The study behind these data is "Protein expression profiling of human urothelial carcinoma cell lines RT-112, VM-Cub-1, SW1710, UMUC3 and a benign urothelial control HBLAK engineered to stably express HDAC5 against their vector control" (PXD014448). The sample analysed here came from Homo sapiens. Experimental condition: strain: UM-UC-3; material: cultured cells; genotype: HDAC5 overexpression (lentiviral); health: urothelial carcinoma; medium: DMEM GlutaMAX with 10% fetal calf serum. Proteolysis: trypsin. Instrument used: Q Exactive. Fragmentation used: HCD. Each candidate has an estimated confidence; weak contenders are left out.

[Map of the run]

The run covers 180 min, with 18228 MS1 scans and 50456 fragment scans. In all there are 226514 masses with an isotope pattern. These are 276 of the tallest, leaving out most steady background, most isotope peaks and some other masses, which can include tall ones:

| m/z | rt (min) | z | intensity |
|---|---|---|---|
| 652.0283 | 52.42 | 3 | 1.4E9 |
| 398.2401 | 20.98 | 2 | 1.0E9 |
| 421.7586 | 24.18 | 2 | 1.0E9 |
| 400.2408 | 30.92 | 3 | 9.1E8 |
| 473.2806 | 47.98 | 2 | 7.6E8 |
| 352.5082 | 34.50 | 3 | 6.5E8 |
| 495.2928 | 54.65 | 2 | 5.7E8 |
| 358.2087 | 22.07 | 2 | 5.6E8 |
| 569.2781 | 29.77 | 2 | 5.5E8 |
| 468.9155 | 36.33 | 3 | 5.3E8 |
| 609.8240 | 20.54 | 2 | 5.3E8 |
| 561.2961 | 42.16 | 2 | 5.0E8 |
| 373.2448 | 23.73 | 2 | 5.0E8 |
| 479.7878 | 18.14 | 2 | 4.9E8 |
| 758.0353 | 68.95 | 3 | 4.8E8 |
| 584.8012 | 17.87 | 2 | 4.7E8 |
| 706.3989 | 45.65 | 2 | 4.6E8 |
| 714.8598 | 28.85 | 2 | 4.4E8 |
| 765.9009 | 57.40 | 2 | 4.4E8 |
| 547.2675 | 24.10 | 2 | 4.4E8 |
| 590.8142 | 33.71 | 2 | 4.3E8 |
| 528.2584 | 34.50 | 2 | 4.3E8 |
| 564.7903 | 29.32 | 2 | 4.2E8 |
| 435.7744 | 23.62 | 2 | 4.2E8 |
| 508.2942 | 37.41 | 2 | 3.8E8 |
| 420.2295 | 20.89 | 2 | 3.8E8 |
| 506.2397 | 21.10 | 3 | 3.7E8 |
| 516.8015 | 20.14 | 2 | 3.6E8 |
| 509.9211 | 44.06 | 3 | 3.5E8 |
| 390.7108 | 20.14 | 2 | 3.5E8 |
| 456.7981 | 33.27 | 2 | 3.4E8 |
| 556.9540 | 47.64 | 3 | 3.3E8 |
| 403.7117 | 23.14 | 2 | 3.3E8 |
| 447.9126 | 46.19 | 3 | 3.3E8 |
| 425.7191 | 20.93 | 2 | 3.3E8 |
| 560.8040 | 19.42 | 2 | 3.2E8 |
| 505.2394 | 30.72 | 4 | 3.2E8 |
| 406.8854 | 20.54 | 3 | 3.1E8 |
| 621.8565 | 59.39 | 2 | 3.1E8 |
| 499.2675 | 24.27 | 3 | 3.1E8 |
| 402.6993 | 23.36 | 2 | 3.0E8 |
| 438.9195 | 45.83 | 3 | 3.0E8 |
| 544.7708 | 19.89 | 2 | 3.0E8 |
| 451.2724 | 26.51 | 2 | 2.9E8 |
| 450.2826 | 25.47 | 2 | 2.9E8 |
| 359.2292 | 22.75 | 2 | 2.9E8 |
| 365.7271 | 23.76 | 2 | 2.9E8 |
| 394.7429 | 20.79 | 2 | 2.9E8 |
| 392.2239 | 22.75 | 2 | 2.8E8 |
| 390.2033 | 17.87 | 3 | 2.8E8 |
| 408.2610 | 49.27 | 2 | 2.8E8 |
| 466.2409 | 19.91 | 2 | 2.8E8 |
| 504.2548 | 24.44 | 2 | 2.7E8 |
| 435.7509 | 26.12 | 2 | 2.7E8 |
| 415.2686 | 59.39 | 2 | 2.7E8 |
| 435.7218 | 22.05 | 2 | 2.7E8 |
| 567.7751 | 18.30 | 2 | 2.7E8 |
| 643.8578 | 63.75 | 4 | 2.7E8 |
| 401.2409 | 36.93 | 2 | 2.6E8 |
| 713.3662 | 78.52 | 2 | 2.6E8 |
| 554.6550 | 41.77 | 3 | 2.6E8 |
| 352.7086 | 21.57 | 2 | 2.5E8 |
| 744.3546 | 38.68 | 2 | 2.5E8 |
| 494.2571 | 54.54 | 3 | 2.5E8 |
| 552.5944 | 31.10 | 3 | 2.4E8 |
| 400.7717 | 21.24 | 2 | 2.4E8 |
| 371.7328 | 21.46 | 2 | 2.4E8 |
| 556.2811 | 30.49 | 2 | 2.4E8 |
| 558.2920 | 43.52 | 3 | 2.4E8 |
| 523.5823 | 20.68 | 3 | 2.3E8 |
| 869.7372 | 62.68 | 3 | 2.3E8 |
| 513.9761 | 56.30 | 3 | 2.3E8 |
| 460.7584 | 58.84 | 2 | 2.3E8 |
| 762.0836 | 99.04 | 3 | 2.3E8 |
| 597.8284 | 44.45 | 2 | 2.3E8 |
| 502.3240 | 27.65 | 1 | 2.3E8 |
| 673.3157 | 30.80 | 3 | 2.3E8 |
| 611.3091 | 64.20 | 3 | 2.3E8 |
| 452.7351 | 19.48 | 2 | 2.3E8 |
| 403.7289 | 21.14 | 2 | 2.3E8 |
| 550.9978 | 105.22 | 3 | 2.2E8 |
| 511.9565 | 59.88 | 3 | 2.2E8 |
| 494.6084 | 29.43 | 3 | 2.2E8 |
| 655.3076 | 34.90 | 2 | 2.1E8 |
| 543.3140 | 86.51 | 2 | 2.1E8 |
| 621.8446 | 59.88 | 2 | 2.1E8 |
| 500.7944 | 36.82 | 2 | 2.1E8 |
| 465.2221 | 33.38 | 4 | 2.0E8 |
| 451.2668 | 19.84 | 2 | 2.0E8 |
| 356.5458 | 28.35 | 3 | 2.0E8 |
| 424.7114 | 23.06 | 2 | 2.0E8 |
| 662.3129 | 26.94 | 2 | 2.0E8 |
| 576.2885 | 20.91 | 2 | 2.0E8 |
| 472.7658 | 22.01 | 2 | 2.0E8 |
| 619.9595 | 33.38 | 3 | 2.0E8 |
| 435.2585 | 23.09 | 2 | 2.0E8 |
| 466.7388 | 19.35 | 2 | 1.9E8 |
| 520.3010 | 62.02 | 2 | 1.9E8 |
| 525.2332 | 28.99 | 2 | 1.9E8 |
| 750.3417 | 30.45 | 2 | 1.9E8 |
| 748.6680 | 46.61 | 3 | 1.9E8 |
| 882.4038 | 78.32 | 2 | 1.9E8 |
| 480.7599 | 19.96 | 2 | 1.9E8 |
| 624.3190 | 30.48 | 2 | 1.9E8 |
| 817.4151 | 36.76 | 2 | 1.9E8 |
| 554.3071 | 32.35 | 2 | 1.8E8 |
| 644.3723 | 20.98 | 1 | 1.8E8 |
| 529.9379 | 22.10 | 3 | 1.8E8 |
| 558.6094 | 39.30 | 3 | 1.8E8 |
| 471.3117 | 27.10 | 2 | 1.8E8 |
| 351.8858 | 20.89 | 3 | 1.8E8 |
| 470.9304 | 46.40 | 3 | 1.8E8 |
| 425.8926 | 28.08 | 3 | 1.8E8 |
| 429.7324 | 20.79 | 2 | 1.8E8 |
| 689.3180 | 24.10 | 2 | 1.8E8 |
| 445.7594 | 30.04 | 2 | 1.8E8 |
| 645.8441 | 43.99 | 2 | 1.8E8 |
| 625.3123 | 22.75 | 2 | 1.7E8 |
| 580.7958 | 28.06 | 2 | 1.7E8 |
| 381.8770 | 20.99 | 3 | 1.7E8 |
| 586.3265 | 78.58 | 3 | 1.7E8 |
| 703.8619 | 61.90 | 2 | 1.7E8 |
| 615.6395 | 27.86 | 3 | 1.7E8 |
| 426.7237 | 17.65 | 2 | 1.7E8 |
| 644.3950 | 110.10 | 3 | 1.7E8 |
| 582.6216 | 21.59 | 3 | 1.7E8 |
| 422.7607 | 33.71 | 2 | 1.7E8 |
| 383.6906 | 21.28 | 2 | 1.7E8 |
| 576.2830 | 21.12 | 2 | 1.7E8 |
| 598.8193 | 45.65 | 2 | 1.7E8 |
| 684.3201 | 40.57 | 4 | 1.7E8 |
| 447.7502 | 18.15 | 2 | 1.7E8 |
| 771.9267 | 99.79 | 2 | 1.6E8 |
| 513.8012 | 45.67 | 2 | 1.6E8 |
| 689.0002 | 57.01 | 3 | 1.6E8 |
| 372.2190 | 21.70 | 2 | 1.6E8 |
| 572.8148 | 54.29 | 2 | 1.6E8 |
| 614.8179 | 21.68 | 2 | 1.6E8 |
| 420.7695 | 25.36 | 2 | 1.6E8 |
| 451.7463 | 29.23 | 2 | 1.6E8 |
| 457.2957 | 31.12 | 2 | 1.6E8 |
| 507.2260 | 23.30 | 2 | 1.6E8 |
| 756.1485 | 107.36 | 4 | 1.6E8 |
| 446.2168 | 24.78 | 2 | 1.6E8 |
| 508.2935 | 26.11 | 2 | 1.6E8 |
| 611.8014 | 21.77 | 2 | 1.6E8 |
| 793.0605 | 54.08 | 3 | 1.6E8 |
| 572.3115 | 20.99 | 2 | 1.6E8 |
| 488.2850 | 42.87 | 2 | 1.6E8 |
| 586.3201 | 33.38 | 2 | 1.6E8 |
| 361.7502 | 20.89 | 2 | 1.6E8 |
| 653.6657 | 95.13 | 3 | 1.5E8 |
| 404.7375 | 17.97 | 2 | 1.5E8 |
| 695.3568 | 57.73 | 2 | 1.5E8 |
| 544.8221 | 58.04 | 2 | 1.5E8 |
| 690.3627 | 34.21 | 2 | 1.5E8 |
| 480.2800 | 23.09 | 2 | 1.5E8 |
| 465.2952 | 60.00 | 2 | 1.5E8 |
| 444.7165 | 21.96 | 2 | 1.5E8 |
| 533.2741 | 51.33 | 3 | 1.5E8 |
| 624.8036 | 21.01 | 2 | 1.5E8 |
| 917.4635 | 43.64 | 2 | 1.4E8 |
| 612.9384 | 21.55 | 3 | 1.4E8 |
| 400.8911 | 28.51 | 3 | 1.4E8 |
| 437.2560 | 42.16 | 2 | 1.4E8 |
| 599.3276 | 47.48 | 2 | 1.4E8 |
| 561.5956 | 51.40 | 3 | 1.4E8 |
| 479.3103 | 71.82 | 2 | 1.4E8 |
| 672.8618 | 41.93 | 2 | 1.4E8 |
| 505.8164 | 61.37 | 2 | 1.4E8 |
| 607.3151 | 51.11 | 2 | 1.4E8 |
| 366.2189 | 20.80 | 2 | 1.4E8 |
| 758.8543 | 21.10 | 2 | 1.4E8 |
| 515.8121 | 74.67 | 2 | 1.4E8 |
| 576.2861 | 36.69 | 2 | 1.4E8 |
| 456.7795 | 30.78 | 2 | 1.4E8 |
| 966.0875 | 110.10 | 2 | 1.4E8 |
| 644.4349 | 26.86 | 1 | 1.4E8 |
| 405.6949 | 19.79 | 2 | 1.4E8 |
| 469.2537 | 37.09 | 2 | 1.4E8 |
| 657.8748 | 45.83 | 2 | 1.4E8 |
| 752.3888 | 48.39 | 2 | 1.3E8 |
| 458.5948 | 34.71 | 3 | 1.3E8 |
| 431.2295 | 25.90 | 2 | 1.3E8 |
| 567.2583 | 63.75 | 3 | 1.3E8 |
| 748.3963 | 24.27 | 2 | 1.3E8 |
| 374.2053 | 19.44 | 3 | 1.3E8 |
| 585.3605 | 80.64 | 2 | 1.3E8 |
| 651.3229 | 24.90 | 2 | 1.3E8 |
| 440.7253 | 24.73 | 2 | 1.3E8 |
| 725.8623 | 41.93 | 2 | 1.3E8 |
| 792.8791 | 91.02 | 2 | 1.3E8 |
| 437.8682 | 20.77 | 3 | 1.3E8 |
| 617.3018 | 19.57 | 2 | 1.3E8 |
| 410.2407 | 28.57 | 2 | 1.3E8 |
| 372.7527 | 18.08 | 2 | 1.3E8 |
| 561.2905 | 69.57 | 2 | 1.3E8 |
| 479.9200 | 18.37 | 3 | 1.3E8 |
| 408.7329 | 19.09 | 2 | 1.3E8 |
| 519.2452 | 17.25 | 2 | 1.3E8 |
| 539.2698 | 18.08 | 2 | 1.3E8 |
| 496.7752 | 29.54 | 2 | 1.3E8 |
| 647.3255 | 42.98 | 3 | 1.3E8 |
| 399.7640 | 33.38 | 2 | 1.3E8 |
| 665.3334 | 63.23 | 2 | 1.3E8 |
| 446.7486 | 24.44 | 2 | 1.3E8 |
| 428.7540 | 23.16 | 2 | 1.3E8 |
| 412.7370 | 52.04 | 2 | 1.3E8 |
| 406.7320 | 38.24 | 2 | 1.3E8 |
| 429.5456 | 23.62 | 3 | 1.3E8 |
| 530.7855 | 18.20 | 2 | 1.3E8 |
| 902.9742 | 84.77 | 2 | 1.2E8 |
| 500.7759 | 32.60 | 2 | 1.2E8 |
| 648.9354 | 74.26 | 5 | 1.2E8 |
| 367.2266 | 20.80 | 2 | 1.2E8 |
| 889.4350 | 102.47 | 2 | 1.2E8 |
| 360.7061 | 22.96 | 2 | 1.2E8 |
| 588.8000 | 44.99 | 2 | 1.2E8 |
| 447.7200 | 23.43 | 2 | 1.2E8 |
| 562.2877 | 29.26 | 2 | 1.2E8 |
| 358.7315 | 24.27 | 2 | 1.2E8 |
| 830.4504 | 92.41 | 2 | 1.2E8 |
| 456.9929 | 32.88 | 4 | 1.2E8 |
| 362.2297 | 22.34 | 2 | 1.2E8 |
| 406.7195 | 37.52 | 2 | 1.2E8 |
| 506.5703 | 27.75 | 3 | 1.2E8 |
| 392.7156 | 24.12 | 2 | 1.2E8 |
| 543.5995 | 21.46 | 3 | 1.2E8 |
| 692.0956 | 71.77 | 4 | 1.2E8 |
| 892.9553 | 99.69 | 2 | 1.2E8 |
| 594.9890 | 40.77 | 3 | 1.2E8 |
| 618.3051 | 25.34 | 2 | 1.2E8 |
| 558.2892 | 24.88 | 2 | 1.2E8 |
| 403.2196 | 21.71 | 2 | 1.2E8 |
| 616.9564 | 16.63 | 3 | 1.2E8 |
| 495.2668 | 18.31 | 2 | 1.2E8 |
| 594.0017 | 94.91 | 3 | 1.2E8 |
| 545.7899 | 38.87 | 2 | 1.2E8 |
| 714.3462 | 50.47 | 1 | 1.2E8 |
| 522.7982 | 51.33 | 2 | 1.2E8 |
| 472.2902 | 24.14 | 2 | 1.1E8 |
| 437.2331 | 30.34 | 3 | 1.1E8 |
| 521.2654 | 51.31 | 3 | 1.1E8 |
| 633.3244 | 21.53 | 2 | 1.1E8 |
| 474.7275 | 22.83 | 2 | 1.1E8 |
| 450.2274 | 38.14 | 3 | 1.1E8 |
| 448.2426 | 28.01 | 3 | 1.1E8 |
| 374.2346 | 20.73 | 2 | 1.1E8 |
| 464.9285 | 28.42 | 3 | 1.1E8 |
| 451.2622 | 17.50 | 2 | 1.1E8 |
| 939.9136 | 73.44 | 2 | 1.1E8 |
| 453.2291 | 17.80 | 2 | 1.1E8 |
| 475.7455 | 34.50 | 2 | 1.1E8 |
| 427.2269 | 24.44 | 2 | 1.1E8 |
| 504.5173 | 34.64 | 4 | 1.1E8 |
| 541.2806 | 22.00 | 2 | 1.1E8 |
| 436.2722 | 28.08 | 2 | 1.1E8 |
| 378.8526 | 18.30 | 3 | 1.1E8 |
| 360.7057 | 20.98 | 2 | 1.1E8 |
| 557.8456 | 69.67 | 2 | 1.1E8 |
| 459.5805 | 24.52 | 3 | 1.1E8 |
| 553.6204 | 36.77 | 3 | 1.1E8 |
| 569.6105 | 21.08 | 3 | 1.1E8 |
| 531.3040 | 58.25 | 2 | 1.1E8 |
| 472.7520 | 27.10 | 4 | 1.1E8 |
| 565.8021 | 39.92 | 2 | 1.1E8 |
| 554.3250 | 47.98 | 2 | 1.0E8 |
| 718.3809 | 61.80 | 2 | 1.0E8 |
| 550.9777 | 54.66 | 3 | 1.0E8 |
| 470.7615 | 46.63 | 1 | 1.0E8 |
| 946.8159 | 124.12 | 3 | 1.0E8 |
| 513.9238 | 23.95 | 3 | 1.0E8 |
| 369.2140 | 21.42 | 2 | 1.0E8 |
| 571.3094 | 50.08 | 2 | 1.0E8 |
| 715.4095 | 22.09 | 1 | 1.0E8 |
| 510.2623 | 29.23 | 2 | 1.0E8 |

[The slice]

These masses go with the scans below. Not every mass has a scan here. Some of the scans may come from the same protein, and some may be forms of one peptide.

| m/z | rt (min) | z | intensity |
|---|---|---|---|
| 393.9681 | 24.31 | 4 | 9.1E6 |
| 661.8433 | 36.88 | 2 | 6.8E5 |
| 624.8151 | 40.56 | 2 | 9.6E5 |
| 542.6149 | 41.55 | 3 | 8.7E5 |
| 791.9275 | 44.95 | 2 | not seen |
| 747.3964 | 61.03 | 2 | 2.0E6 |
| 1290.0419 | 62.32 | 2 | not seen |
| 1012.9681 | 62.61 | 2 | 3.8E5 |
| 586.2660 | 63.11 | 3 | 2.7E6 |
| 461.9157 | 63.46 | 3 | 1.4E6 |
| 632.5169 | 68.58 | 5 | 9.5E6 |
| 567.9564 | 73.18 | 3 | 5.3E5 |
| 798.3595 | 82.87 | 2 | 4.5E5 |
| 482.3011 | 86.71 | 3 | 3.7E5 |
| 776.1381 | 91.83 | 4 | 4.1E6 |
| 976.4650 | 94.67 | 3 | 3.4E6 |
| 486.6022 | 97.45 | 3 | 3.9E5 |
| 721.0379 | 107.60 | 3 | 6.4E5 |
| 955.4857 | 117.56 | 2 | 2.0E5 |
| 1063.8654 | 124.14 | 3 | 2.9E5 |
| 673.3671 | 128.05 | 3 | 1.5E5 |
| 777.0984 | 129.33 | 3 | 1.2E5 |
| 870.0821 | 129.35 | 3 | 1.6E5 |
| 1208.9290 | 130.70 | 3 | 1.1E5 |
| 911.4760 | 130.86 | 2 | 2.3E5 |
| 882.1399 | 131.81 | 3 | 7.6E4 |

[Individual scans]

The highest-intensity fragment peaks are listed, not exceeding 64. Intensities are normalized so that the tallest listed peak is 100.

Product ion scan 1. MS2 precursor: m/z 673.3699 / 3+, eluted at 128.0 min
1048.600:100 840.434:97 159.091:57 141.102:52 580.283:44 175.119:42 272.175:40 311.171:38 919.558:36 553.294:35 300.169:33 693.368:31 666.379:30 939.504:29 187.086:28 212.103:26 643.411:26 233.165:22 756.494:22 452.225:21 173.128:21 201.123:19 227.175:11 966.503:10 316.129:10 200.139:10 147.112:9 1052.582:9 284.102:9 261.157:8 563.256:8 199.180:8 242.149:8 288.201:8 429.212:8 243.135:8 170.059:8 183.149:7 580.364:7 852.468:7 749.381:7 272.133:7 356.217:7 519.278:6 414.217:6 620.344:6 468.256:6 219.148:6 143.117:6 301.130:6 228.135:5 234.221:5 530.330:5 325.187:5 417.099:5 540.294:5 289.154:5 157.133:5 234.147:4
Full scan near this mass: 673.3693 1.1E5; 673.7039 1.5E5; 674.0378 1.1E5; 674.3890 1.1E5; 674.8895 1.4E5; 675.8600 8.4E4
Explained peaks: 175.119 -> y1 +R; 452.225 -> y3 +YN; 580.283 -> y4 +Q; 693.368 -> y5 +I; 840.434 -> y6 +F; 939.504 -> y7 +V; 1052.582 -> y8 +L; 212.103 -> b2 +PN; 311.171 -> b3 +V; 553.294 -> b5 +LE; 666.379 -> b6 +I; 852.468 -> b7 +W; 966.503 -> b8 +N; 272.133 -> y2-NH3; 563.256 -> y4-NH3; 200.139 -> internal NL-CO; 228.135 -> internal NL; 233.165 -> internal FI-CO; 242.149 -> internal IQ; 243.135 -> internal LE; 261.157 -> internal FI; 272.175 -> internal IW-CO; 300.169 -> internal IW; 301.130 -> internal WN; 356.217 -> internal LEI; 429.212 -> internal EIW; 159.091 -> W immonium
Putative IDs: {"PNVLEIWNLVFIQYNR": "99%"}
From: Alanine--tRNA ligase, cytoplasmic (AARS1, P49588)

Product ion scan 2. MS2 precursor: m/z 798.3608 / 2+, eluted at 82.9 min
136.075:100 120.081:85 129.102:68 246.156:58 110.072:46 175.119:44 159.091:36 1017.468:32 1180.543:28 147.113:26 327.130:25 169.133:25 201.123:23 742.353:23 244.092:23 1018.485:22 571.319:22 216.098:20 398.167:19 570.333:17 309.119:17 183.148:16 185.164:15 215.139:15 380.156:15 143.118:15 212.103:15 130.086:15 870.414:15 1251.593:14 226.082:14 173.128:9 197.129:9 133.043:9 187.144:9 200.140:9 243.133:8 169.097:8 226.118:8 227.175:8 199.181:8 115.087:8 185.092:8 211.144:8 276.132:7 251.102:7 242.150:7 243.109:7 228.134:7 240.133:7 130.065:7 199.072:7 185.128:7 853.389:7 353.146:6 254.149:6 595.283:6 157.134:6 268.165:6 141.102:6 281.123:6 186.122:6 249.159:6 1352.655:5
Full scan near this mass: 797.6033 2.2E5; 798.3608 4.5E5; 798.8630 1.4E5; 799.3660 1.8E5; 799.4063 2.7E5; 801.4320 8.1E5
Explained peaks: 175.119 -> y1 +R; 246.156 -> y2 +A; 595.283 -> y5 +FSD; 742.353 -> y6 +F; 870.414 -> y7 +Q; 1017.468 -> y8 +F; 1180.543 -> y9 +Y; 1251.593 -> y10 +A; 244.092 -> b2 +EN; 853.389 -> y7-NH3; 226.082 -> b2-H2O; 327.130 -> b3-H2O; 398.167 -> b4-H2O; 216.098 -> a2; 276.132 -> internal FQ; 120.081 -> F immonium; 136.075 -> Y immonium
Putative IDs: {"ENTAYFQFFSDAR": "99%"}
From: Microtubule-actin cross-linking factor 1, isoforms 1/2/3/4/5 (MACF1, Q9UPN3)

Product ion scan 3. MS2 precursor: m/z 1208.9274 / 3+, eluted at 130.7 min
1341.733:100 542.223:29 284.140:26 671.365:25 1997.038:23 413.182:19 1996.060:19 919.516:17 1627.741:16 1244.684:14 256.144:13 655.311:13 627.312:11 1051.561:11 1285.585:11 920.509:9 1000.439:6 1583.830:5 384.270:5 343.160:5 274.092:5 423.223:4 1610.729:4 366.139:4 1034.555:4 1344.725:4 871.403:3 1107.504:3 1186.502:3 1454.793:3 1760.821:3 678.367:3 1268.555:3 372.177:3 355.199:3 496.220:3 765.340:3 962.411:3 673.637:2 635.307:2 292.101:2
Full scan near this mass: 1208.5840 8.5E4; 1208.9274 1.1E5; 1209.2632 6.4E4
Explained peaks: 678.367 -> y5; 919.516 -> y7 +QL; 1034.555 -> y8 +D; 1244.684 -> y10 +PL; 1341.733 -> y11 +P; 671.365 -> y11++; 1454.793 -> y12 +L; 1583.830 -> y13 +E; 1996.060 -> y16 +PWE; 343.160 -> b3 +NVE; 1627.741 -> b13; 1610.729 -> b13-NH3; 256.144 -> internal PW-CO; 284.140 -> internal PW; 355.199 -> internal PEK; 372.177 -> internal EEL; 413.182 -> internal PWE; 423.223 -> internal PPLD; 542.223 -> internal PWEE; 655.311 -> internal PWEEL
Putative IDs: {"NVEPEKNESWEWVPWEELPPLDQLFWGLR picked at isotope +2": "90%"}
From: Nucleotide triphosphate diphosphatase NUDT15 (NUDT15, Q9NV35)

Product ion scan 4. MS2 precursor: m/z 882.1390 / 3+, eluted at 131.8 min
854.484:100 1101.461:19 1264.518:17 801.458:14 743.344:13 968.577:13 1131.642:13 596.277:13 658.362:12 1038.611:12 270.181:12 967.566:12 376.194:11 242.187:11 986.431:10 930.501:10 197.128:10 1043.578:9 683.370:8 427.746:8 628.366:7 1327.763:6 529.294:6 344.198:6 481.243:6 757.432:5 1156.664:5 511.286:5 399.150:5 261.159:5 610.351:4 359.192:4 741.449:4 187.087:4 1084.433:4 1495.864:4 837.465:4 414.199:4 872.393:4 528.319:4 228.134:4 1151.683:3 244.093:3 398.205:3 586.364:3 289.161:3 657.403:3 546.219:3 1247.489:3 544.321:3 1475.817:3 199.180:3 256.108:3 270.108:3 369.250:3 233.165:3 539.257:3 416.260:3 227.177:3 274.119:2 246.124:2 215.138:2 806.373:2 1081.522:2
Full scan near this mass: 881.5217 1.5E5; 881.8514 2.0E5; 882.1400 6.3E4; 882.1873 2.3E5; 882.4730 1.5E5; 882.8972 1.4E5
Explained peaks: 416.260 -> y3 +LQR; 586.364 -> y5 +AV; 657.403 -> y6 +A; 801.458 -> y8 +GS; 930.501 -> y9 +E; 1043.578 -> y10 +L; 1156.664 -> y11 +I; 270.181 -> b2 +(cam)-IV; 369.250 -> b3 +V; 683.370 -> b6 +QGE; 1081.522 -> b10; 242.187 -> a2
Putative IDs: {"(cam)-IVVQGEPGDEFFIILEGSAAVLQR": "40%"}
From: cAMP-dependent protein kinase type I-alpha regulatory subunit (PRKAR1A, P10644), if the peptide is right

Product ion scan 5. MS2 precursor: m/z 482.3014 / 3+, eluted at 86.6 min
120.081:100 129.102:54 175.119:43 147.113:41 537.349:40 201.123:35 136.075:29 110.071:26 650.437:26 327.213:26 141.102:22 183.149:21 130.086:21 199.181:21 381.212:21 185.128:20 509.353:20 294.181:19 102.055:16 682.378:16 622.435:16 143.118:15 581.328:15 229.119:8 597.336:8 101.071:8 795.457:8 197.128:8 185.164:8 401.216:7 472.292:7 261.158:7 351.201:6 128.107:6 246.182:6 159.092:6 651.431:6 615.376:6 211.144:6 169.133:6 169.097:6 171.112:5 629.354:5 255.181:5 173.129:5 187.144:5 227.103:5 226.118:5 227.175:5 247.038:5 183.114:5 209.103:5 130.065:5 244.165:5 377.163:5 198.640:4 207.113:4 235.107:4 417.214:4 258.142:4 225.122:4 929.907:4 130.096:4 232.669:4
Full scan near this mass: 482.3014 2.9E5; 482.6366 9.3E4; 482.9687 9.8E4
Explained peaks: 147.113 -> y1 +K; 294.181 -> y2 +F; 381.212 -> y3 +S; 581.328 -> y5 +SL; 682.378 -> y6 +T; 795.457 -> y7 +L; 327.213 -> b3 +GRI; 537.349 -> b5 +PL; 650.437 -> b6 +L; 129.102 -> y1-H2O; 130.086 -> y1-NH3; 509.353 -> a5; 622.435 -> a6; 120.081 -> F immonium
Putative IDs: {"GRIPLLLTSLSFK": "99%"}
From: Protein RRP5 homolog (PDCD11, Q14690)

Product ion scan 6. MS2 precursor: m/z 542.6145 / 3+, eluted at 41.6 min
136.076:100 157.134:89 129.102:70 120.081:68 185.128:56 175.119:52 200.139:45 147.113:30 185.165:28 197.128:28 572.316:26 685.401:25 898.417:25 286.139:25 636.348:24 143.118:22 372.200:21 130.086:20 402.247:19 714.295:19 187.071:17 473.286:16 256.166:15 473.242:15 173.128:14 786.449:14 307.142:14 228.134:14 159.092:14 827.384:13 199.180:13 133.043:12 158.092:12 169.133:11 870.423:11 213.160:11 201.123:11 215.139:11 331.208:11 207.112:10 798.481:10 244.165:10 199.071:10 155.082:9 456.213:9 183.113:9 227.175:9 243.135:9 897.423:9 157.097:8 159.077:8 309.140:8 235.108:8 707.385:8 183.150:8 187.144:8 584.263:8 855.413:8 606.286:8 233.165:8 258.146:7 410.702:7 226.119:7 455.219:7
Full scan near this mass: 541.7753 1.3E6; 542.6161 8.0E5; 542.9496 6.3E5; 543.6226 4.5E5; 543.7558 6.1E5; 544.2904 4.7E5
Explained peaks: 175.119 -> y1 +R; 331.208 -> y3 +GV; 402.247 -> y4 +A; 473.286 -> y5 +A; 636.348 -> y6 +Y; 707.385 -> y7 +A; 606.286 -> b5; 158.092 -> y1-NH3; 226.119 -> b2-H2O; 228.134 -> internal AGV; 136.076 -> Y immonium
Putative IDs: {"DKQAYLEAAYAAGVR": "99%"}
From: Uridine phosphorylase 1 (UPP1, Q16831)

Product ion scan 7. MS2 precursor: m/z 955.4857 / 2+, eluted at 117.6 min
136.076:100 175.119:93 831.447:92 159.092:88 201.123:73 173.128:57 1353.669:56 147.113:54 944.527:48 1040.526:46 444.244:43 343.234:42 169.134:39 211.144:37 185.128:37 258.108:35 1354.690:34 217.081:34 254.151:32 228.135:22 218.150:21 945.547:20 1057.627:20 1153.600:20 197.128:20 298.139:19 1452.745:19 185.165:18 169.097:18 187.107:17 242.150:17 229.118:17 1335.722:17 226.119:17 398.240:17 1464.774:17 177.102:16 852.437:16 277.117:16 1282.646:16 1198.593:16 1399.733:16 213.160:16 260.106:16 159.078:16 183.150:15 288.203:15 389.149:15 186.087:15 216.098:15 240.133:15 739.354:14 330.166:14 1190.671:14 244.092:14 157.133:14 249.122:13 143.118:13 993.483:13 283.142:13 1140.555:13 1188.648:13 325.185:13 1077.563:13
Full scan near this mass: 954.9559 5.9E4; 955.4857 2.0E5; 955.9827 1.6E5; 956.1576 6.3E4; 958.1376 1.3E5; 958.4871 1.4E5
Explained peaks: 175.119 -> y1 +R; 288.203 -> y2 +I; 739.354 -> y5 +YQC(cam); 852.437 -> y6 +L; 1040.526 -> y8 +ST; 1153.600 -> y9 +L; 1282.646 -> y10 +E; 1353.669 -> y11 +A; 1452.745 -> y12 +V; 216.098 -> b3 +GAS; 330.166 -> internal SEL; 136.076 -> Y immonium
Putative IDs: {"GASELVAELSTLYQC(cam)IR": "99%"}
From: Negative elongation factor C/D (NELFCD, Q8IXH7)

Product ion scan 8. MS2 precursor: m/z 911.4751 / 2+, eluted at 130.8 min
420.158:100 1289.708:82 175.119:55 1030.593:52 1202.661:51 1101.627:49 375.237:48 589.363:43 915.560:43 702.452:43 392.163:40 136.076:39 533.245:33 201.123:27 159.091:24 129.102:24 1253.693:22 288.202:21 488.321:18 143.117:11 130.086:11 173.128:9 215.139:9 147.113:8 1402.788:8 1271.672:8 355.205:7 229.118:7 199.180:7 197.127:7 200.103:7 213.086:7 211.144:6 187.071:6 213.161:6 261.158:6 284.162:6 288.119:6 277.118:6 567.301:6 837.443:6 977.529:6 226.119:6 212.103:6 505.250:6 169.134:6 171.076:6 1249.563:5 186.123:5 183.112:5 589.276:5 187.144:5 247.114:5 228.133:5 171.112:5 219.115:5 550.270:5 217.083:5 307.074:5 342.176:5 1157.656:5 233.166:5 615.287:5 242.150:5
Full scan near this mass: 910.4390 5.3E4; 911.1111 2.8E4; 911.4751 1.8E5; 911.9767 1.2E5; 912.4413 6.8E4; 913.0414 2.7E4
Explained peaks: 175.119 -> y1 +R; 288.202 -> y2 +L; 375.237 -> y3 +S; 488.321 -> y4 +L; 589.363 -> y5 +T; 702.452 -> y6 +L; 915.560 -> y8 +NV; 1030.593 -> y9 +D; 1101.627 -> y10 +A; 1202.661 -> y11 +T; 1289.708 -> y12 +S; 1402.788 -> y13 +L; 307.074 -> b2 +C(pyrocam)Y; 420.158 -> b3 +I; 533.245 -> b4 +L; 392.163 -> a3; 505.250 -> a4; 173.128 -> internal LS-CO; 183.112 -> internal LS-H2O; 187.071 -> internal AD; 187.144 -> internal LT-CO; 197.127 -> internal LT-H2O; 201.123 -> internal LS; 213.161 -> internal VL; 215.139 -> internal LT; 288.119 -> internal TAD; 136.076 -> Y immonium
Putative IDs: {"C(pyrocam)YILSTADNVLTLSLR": "75%"}
From: Protein RRP5 homolog (PDCD11, Q14690), if the peptide is right

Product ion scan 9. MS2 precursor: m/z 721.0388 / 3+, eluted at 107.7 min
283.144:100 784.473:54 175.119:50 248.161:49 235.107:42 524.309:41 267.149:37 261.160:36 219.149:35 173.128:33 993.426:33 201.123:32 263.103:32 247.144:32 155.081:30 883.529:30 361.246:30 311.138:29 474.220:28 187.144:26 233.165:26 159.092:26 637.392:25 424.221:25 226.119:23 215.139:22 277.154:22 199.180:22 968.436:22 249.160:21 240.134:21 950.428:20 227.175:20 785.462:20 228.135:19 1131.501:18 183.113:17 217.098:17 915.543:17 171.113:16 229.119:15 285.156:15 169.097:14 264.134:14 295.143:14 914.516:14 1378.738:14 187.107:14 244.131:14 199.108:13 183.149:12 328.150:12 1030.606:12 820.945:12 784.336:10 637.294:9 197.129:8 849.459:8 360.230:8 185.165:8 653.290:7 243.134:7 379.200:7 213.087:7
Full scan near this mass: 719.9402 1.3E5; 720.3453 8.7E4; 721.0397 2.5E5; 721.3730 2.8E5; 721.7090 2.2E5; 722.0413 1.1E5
Explained peaks: 248.161 -> y2 +TK; 361.246 -> y3 +L; 524.309 -> y4 +Y; 637.392 -> y5 +L; 883.529 -> y7 +VF; 1030.606 -> y8 +F; 311.138 -> b2 +FY; 968.436 -> b8; 1131.501 -> b9 +Y; 950.428 -> b8-H2O; 283.144 -> a2; 360.230 -> internal VFL; 424.221 -> internal FLY; 474.220 -> internal TEKD
Putative IDs: {"FYTEKDPSYFVFLYLTK": "99%"}
From: Prolyl endopeptidase-like (PREPL, Q4J6C6)

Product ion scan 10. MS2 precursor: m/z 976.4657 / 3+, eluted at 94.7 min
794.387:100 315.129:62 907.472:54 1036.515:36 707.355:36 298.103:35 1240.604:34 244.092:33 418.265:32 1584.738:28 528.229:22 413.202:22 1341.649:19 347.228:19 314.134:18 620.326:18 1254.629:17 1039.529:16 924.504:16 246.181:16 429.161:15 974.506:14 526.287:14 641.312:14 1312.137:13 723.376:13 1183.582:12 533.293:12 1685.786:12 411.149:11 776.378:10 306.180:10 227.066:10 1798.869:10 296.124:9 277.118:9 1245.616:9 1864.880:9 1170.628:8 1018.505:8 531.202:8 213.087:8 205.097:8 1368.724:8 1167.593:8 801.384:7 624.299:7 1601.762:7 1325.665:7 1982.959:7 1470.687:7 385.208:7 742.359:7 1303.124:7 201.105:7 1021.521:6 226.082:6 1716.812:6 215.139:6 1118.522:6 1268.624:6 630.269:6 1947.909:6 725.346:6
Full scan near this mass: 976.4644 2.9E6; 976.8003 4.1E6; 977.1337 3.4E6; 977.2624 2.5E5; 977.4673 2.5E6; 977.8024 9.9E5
Explained peaks: 347.228 -> y3 +ISK; 533.293 -> y5 +AD; 620.326 -> y6 +S; 707.355 -> y7 +S; 794.387 -> y8 +S; 1312.137 -> y25++; 776.378 -> y8-H2O; 1303.124 -> y25-H2O++
Putative IDs: {"DVSYQGGKSIKLSSETESSFSSSADISK picked at isotope +3": "50%", "DVSYQ(deam)GGKSIKLSSETESSFSSSADISK picked at isotope +2": "10%"}
A deamidated peptide is hard to tell from a heavier isotope of the unmodified one.
From: Histone-lysine N-methyltransferase 2C (KMT2C, Q8NEZ4), if the peptide is right

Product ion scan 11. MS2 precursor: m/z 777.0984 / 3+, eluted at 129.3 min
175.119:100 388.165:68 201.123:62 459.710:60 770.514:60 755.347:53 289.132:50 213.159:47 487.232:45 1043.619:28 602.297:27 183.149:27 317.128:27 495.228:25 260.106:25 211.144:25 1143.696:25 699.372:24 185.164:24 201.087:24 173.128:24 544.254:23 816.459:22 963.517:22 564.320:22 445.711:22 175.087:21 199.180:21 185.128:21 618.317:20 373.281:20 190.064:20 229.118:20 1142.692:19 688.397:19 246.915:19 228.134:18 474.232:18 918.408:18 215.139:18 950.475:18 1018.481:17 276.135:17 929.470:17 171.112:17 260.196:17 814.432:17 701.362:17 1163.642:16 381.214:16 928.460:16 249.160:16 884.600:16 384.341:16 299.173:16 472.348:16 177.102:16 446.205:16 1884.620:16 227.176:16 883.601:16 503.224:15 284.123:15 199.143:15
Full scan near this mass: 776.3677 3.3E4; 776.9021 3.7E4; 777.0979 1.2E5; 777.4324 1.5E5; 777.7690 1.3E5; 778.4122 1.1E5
Explained peaks: 260.196 -> y2 +LK; 373.281 -> y3 +L; 472.348 -> y4 +V; 770.514 -> y7 +GQI; 883.601 -> y8 +I; 1043.619 -> y9 +C(cam); 1142.692 -> y10 +V; 317.128 -> b2 +(cam)-C(cam)V; 388.165 -> b3 +A; 487.232 -> b4 +V; 544.254 -> b5 +G; 755.347 -> b8 +PGG; 918.408 -> b9 +Y; 190.064 -> a1; 289.132 -> a2; 228.134 -> internal AVG; 299.173 -> internal IGQ; 446.205 -> internal PGGYA; 884.600 -> y8 isotope; 1143.696 -> y10 isotope
Putative IDs: {"(cam)-C(cam)VAVGPGGYAVVVC(cam)IGQIVLLK": "75%"}
From: WD repeat-containing protein 1 (WDR1, O75083), if the peptide is right

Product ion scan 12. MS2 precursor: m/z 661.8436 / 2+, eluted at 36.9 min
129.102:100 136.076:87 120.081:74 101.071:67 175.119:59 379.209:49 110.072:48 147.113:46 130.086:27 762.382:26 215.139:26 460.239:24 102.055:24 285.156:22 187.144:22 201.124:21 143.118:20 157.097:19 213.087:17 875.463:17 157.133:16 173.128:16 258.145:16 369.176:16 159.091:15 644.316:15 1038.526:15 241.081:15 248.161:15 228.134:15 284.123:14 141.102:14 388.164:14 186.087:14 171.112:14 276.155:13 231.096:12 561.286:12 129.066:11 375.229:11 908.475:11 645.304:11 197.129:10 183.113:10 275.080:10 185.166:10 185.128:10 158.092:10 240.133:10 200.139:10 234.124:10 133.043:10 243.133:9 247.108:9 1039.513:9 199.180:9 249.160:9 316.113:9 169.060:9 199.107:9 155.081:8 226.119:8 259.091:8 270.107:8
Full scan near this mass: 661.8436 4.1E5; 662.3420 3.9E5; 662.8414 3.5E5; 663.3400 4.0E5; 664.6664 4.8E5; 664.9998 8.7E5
Explained peaks: 147.113 -> y1 +K; 276.155 -> y2 +E; 375.229 -> y3 +V; 762.382 -> y6 +NC(cam)I; 875.463 -> y7 +L; 1038.526 -> y8 +Y; 157.097 -> b2 +VG; 285.156 -> b3 +Q; 130.086 -> y1-NH3; 258.145 -> y2-H2O; 129.102 -> a2; 388.164 -> internal LNC(cam); 101.071 -> Q immonium; 102.055 -> E immonium; 133.043 -> C(cam) immonium; 136.076 -> Y immonium
Putative IDs: {"VGQYLNC(cam)IVEK": "99%"}
From: Protein RRP5 homolog (PDCD11, Q14690)

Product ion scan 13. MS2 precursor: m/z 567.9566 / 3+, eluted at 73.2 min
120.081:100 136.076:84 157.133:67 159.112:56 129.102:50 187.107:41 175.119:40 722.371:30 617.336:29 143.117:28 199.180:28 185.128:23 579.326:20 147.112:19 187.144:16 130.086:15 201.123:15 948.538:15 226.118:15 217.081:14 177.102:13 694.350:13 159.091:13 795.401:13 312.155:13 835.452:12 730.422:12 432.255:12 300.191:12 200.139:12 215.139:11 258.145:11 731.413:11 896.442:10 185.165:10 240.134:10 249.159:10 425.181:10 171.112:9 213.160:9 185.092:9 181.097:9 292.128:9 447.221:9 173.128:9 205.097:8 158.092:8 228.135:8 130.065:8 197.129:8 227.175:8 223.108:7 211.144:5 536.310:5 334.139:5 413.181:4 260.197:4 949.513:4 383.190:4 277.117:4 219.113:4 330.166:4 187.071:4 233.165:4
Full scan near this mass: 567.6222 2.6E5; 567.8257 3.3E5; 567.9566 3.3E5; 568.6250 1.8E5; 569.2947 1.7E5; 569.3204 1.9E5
Explained peaks: none
Putative IDs: no reliable match

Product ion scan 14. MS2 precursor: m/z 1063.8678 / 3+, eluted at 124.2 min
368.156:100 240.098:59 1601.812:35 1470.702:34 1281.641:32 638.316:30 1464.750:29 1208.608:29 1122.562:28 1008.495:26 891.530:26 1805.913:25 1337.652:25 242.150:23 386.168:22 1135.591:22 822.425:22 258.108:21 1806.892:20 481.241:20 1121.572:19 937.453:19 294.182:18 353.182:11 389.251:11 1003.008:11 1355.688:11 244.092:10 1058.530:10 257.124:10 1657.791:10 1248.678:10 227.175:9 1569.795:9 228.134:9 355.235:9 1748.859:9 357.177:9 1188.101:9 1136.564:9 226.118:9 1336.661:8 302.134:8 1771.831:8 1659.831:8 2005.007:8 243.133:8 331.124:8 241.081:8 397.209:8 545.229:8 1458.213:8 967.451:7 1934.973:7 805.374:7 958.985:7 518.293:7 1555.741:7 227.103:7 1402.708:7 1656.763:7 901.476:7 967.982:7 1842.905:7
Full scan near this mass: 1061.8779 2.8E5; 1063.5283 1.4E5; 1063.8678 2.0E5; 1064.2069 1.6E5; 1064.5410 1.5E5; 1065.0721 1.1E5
Explained peaks: 389.251 -> y3 +LTR; 518.293 -> y4 +E; 891.530 -> y7 +FLL; 1135.591 -> y9 +ED; 1248.678 -> y10 +I; 1464.750 -> y12 +SE; 1601.812 -> y13 +H; 1748.859 -> y14 +F; 1805.913 -> y15 +G; 2005.007 -> y17 +AQ; 1003.008 -> y17++; 1281.641 -> y22++; 258.108 -> b2 +EQ; 386.168 -> b3 +Q; 958.985 -> y16-NH3++; 1058.530 -> y18-NH3++; 1122.562 -> y19-NH3++; 1336.661 -> y23-H2O++; 240.098 -> b2-H2O; 241.081 -> b2-NH3; 368.156 -> b3-H2O; 481.241 -> b4-H2O; 227.175 -> internal LL; 242.150 -> internal QL; 243.133 -> internal EI; 257.124 -> internal QQ
Putative IDs: {"EQQLQSTLQQAQGFHSEIEDFLLELTR picked at isotope +1": "60%", "EQQLQ(deam)STLQQAQGFHSEIEDFLLELTR": "15%", "EQQLQSTLQQ(deam)AQGFHSEIEDFLLELTR": "5%", "EQQLQSTLQ(deam)QAQGFHSEIEDFLLELTR": "5%"}
From: Microtubule-actin cross-linking factor 1, isoforms 1/2/3/4/5 (MACF1, Q9UPN3)

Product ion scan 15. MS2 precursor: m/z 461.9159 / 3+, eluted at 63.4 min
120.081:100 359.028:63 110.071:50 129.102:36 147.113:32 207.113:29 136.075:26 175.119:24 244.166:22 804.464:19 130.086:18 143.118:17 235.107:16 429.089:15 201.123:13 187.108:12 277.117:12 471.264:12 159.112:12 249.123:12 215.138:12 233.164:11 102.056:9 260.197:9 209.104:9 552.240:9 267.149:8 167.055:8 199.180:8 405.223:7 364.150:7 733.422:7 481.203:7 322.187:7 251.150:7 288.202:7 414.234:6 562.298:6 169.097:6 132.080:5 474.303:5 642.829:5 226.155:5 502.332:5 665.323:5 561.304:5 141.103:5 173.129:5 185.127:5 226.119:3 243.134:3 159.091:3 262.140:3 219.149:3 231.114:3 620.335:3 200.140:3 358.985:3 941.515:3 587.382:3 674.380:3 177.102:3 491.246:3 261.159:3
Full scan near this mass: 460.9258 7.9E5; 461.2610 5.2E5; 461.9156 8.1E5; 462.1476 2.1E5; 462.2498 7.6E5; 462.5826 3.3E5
Explained peaks: 147.113 -> y1 +K; 260.197 -> y2 +L; 620.335 -> y5 +C(cam)SL; 733.422 -> y6 +I; 804.464 -> y7 +A; 941.515 -> y8 +H; 471.264 -> y8++; 642.829 -> y11++ +DDI; 129.102 -> y1-H2O; 130.086 -> y1-NH3; 187.108 -> a2; 322.187 -> internal IHA; 481.203 -> internal DDIH; 110.071 -> H immonium
Putative IDs: {"VDDIHAIC(cam)SLLK": "99%"}
From: Rac GTPase-activating protein 1 (RACGAP1, Q9H0H5)

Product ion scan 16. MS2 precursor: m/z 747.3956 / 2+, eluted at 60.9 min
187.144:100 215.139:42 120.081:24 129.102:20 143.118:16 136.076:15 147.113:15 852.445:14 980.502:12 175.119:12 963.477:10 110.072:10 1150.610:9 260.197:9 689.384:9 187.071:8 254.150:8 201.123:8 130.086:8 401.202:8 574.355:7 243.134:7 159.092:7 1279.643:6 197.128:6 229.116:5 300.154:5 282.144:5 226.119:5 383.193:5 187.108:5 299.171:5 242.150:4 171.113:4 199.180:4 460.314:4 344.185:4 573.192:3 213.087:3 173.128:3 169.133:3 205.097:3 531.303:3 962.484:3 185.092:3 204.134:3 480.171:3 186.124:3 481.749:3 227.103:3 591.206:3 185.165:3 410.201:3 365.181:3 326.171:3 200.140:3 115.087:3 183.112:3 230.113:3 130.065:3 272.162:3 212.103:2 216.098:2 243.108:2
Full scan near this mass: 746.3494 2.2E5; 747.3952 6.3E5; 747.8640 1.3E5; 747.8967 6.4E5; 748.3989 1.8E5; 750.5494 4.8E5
Explained peaks: 147.113 -> y1 +K; 260.197 -> y2 +L; 460.314 -> y4 +SI; 574.355 -> y5 +N; 689.384 -> y6 +D; 852.445 -> y7 +Y; 980.502 -> y8 +Q; 1150.610 -> y10 +GI; 1279.643 -> y11 +E; 215.139 -> b2 +TL; 344.185 -> b3 +E; 401.202 -> b4 +G; 129.102 -> y1-H2O; 130.086 -> y1-NH3; 963.477 -> y8-NH3; 481.749 -> y8-H2O++; 197.128 -> b2-H2O; 326.171 -> b3-H2O; 383.193 -> b4-H2O; 187.144 -> a2; 143.118 -> internal GI-CO; 171.113 -> internal GI; 173.128 -> internal SI-CO; 183.112 -> internal SI-H2O; 187.071 -> internal EG; 201.123 -> internal SI; 242.150 -> internal IQ; 243.134 -> internal LE; 282.144 -> internal LEG-H2O; 299.171 -> internal GIQ; 300.154 -> internal LEG; 480.171 -> internal YDNS; 136.076 -> Y immonium
Putative IDs: {"TLEGIQYDNSILK": "99%"}
From: Isoform 4 of Inhibitor of nuclear factor kappa-B kinase-interacting protein (IKBIP, Q70UQ0-4)

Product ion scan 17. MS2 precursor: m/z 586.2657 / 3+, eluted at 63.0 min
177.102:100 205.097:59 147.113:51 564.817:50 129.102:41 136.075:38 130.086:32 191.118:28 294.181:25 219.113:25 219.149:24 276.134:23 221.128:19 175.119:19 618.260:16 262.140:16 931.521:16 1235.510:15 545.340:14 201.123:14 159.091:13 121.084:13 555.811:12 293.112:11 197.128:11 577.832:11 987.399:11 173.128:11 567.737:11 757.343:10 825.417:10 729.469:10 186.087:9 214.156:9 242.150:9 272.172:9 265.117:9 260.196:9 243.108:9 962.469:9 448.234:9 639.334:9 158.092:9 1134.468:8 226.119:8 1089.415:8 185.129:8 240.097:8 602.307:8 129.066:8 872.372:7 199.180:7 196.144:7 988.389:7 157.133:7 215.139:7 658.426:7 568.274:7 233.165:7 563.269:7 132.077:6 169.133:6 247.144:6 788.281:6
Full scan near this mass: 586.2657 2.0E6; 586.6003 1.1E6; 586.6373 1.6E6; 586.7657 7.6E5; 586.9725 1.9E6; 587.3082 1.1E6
Explained peaks: 147.113 -> y1 +K; 262.140 -> y2 +D; 563.269 -> y5 +DSV; 757.343 -> y6 +H(cam); 872.372 -> y7 +D; 987.399 -> y8 +D; 1134.468 -> y9 +F; 567.737 -> y9++; 1235.510 -> y10 +T; 618.260 -> y10++; 205.097 -> b2 +GF; 276.134 -> b3 +A; 129.102 -> y1-H2O; 130.086 -> y1-NH3; 177.102 -> a2
Putative IDs: {"GFAFVTFDDH(cam)DSVDK": "90%"}
From: Heterogeneous nuclear ribonucleoprotein A1 (HNRNPA1, P09651) (or a close relative)

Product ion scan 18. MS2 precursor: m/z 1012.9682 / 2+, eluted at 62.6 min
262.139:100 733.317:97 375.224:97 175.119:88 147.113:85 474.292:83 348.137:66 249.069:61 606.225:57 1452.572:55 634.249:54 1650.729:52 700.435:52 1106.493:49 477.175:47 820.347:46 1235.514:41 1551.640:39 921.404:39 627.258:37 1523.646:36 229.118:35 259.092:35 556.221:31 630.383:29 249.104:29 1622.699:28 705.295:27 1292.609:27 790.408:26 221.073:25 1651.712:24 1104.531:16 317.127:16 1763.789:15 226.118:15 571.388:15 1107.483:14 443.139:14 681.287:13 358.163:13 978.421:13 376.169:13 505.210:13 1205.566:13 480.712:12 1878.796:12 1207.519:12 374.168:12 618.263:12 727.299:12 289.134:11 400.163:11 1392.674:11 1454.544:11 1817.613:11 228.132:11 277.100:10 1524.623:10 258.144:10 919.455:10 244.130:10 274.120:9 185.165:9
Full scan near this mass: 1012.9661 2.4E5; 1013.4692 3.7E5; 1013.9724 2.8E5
Explained peaks: none
Putative IDs: none found

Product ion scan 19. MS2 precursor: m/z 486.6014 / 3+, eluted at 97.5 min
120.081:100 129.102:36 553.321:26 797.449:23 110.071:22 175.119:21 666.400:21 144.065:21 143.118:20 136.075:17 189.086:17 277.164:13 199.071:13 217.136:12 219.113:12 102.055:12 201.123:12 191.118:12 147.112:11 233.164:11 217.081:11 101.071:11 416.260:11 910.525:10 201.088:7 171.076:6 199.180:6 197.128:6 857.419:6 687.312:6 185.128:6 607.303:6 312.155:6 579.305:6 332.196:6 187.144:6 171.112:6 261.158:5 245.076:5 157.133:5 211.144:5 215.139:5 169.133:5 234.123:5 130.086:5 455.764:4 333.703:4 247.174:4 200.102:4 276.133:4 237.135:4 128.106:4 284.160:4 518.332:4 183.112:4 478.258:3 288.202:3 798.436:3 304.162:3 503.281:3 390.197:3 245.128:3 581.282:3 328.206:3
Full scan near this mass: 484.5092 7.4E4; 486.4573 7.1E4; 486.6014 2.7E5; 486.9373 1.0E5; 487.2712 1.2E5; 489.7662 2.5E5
Explained peaks: 175.119 -> y1 +R; 416.260 -> y3 +LQ; 553.321 -> y4 +H; 277.164 -> y4++; 666.400 -> y5 +I; 333.703 -> y5++; 797.449 -> y6 +M; 910.525 -> y7 +L; 455.764 -> y7++; 217.081 -> b2 +DT; 199.071 -> b2-H2O; 312.155 -> b3-H2O; 189.086 -> a2; 157.133 -> internal LA-CO; 185.128 -> internal LA; 187.144 -> internal TL-CO; 191.118 -> internal AF-CO; 197.128 -> internal TL-H2O; 215.139 -> internal TL; 219.113 -> internal AF; 233.164 -> internal FL-CO; 261.158 -> internal FL; 332.196 -> internal LAF; 101.071 -> Q immonium; 110.071 -> H immonium; 120.081 -> F immonium
Putative IDs: {"DTLAFLMIHLQR": "99%"}
From: Rac GTPase-activating protein 1 (RACGAP1, Q9H0H5)

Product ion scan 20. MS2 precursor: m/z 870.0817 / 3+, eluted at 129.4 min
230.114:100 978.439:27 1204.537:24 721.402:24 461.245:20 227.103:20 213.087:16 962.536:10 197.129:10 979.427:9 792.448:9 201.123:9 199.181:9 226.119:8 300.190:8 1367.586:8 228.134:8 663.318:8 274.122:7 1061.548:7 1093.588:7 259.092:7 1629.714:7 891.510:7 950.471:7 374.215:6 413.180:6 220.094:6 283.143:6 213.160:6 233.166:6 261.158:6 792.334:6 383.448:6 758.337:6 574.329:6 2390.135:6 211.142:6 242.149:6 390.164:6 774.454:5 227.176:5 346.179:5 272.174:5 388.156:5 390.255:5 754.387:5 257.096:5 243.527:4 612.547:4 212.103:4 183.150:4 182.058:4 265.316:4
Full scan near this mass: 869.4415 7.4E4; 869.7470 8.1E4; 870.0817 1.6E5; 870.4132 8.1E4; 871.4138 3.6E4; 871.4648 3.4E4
Explained peaks: 374.215 -> y3 +AQR; 461.245 -> y4 +S; 574.329 -> y5 +L; 721.402 -> y6 +F; 792.448 -> y7 +A; 891.510 -> y8 +V; 962.536 -> y9 +A; 1093.588 -> y10 +M; 663.318 -> b5; 978.439 -> b7 +EW; 1204.537 -> b9 +PE; 1367.586 -> b10 +Y; 242.149 -> internal AVA
Putative IDs: {"RDDYLEWPEYFMAVAFLSAQR picked at isotope +1": "99%"}
From: Deoxycytidylate deaminase (DCTD, P32321)

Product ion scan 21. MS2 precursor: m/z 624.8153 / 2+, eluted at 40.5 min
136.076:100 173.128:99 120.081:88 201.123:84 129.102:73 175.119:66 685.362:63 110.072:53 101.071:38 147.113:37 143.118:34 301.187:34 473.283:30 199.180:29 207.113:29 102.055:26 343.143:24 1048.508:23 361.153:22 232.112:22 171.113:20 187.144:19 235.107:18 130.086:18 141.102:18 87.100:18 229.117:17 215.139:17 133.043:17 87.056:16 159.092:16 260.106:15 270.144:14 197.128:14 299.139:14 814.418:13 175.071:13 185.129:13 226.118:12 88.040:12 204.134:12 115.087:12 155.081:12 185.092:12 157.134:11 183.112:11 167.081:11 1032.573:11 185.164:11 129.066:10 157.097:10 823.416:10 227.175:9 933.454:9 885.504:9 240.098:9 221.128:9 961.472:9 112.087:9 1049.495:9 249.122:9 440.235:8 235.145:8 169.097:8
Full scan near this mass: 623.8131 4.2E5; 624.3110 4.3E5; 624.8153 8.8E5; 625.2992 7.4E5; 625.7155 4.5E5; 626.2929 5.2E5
Explained peaks: 175.119 -> y1 +R; 473.283 -> y4 +GQI; 685.362 -> y6 +PD; 961.472 -> y8 +FE; 1048.508 -> y9 +S; 201.123 -> b2 +SL; 183.112 -> b2-H2O; 270.144 -> b3-H2O; 173.128 -> a2; 88.040 -> D immonium; 101.071 -> Q immonium; 102.055 -> E immonium; 112.087 -> R-NH3 immonium; 120.081 -> F immonium
Putative IDs: {"SLSFEPDGQIR": "99%"}
From: Discoidin, CUB and LCCL domain-containing protein 1 (DCBLD1, Q8N8Z6)

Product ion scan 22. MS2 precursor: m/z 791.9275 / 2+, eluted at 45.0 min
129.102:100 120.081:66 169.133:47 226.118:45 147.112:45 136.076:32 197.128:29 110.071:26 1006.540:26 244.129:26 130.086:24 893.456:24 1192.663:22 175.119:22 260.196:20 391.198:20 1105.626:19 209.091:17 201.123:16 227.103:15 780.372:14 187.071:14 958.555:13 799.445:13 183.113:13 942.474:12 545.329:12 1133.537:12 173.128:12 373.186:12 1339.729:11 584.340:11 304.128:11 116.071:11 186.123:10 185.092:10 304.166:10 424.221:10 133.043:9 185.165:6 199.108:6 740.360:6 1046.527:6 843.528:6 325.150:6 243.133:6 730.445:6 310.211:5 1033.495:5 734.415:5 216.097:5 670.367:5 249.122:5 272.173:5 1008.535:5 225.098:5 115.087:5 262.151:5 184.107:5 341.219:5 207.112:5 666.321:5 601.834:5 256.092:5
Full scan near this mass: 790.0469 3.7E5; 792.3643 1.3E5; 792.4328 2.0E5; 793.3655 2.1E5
Explained peaks: 147.112 -> y1 +K; 260.196 -> y2 +I; 545.329 -> y5 +GEV; 730.445 -> y7 +GK; 843.528 -> y8 +L; 958.555 -> y9 +D; 1105.626 -> y10 +F; 1192.663 -> y11 +S; 1339.729 -> y12 +F; 670.367 -> y12++; 734.415 -> y13++ +K; 244.129 -> b2 +DK; 391.198 -> b3 +F; 129.102 -> y1-H2O; 130.086 -> y1-NH3; 226.118 -> b2-H2O; 227.103 -> b2-NH3; 373.186 -> b3-H2O; 120.081 -> F immonium
Putative IDs: {"DKFSFDLGKGEVIK": "99%"}
From: Peptidyl-prolyl cis-trans isomerase FKBP4 (FKBP4, Q02790)

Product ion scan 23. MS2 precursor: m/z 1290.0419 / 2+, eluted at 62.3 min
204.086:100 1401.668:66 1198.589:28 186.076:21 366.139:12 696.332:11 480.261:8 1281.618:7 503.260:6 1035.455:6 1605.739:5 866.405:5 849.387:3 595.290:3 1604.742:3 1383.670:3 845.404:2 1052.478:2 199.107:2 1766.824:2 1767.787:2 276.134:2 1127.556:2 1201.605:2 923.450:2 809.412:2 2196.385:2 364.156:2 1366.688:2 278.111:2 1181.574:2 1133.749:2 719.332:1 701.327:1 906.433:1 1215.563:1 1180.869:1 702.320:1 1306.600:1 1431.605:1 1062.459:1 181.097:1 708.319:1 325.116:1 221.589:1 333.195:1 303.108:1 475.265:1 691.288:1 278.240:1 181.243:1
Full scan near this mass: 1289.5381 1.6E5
Explained peaks: 333.195 -> y2 +WK; 480.261 -> y3 +F; 595.290 -> y4 +D; 696.332 -> y5 +T; 809.412 -> y6 +I; 923.450 -> y7 +N; 276.134 -> b2 +FQ; 503.260 -> b4 +NI; 719.332 -> b6 +TD; 866.405 -> b7 +F; 1052.478 -> b8 +W; 906.433 -> y7-NH3; 701.327 -> b6-H2O; 702.320 -> b6-NH3; 849.387 -> b7-NH3; 1035.455 -> b8-NH3; 475.265 -> a4; 186.076 -> HexNAc-H2O oxonium; 204.086 -> HexNAc oxonium; 366.139 -> HexHexNAc oxonium; 1198.589 -> Y0; 1401.668 -> Y1; 1604.742 -> Y2; 1766.824 -> Y3; 1605.739 -> Y2 isotope
Putative IDs: {"FQN(HexNAc2Hex6)ITDFWK picked at isotope +2": "90%"}
From: Isoform 4 of Inhibitor of nuclear factor kappa-B kinase-interacting protein (IKBIP, Q70UQ0-4)

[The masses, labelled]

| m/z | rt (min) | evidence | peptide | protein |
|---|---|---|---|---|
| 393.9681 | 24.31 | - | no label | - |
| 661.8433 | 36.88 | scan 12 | VGQYLNC(cam)IVEK | PDCD11 |
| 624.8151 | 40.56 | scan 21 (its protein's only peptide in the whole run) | SLSFEPDGQIR | DCBLD1 (rests on one peptide) |
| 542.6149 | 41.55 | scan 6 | DKQAYLEAAYAAGVR | UPP1 |
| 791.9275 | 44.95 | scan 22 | DKFSFDLGKGEVIK | FKBP4 |
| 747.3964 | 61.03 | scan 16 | TLEGIQYDNSILK | IKBIP |
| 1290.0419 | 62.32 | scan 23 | FQN(HexNAc2Hex6)ITDFWK picked at isotope +2 | IKBIP |
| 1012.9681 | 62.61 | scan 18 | no label | - |
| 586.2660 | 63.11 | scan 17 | GFAFVTFDDH(cam)DSVDK | HNRNPA1 (or a close relative) |
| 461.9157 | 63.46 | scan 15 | VDDIHAIC(cam)SLLK | RACGAP1 |
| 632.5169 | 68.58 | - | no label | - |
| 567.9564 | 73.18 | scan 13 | no label | - |
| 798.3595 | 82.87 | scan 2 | ENTAYFQFFSDAR | MACF1 |
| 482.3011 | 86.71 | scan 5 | GRIPLLLTSLSFK | PDCD11 |
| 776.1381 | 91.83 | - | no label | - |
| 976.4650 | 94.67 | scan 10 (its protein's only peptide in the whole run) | DVSYQGGKSIKLSSETESSFSSSADISK picked at isotope +3 (uncertain) | KMT2C, if the peptide is right (rests on one peptide) |
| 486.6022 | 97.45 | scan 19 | DTLAFLMIHLQR | RACGAP1 |
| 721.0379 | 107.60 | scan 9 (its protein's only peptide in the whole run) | FYTEKDPSYFVFLYLTK | PREPL (rests on one peptide) |
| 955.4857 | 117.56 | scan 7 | GASELVAELSTLYQC(cam)IR | NELFCD |
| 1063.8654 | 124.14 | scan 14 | EQQLQSTLQQAQGFHSEIEDFLLELTR picked at isotope +1 (modification uncertain) | MACF1 |
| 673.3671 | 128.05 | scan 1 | PNVLEIWNLVFIQYNR | AARS1 |
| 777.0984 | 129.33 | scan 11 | (cam)-C(cam)VAVGPGGYAVVVC(cam)IGQIVLLK (uncertain) | WDR1, if the peptide is right |
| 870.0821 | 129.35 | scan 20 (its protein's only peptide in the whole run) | RDDYLEWPEYFMAVAFLSAQR picked at isotope +1 | DCTD (rests on one peptide) |
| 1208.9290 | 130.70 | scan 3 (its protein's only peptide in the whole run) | NVEPEKNESWEWVPWEELPPLDQLFWGLR picked at isotope +2 | NUDT15 (rests on one peptide) |
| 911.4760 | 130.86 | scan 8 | C(pyrocam)YILSTADNVLTLSLR (uncertain) | PDCD11, if the peptide is right |
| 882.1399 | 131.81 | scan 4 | (cam)-IVVQGEPGDEFFIILEGSAAVLQR (only a guess) | PRKAR1A, if the peptide is right |

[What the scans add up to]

- Scans 2 and 14: 2 peptides of Microtubule-actin cross-linking factor 1, isoforms 1/2/3/4/5 (MACF1, Q9UPN3). These scans cover residues 784-796 and 6324-6350 of its 7388 residues.
- Scans 5 and 12: 2 peptides of Protein RRP5 homolog (PDCD11, Q14690). These scans cover residues 235-245 and 1176-1188 of its 1871 residues. Scan 8 may belong here too.
- Scans 15 and 19: 2 peptides of Rac GTPase-activating protein 1 (RACGAP1, Q9H0H5). These scans cover residues 412-423 and 471-482 of its 632 residues.
- Scans 16 and 23: 2 peptides of Isoform 4 of Inhibitor of nuclear factor kappa-B kinase-interacting protein (IKBIP, Q70UQ0-4). These scans cover residues 152-160 and 324-336 of its 377 residues.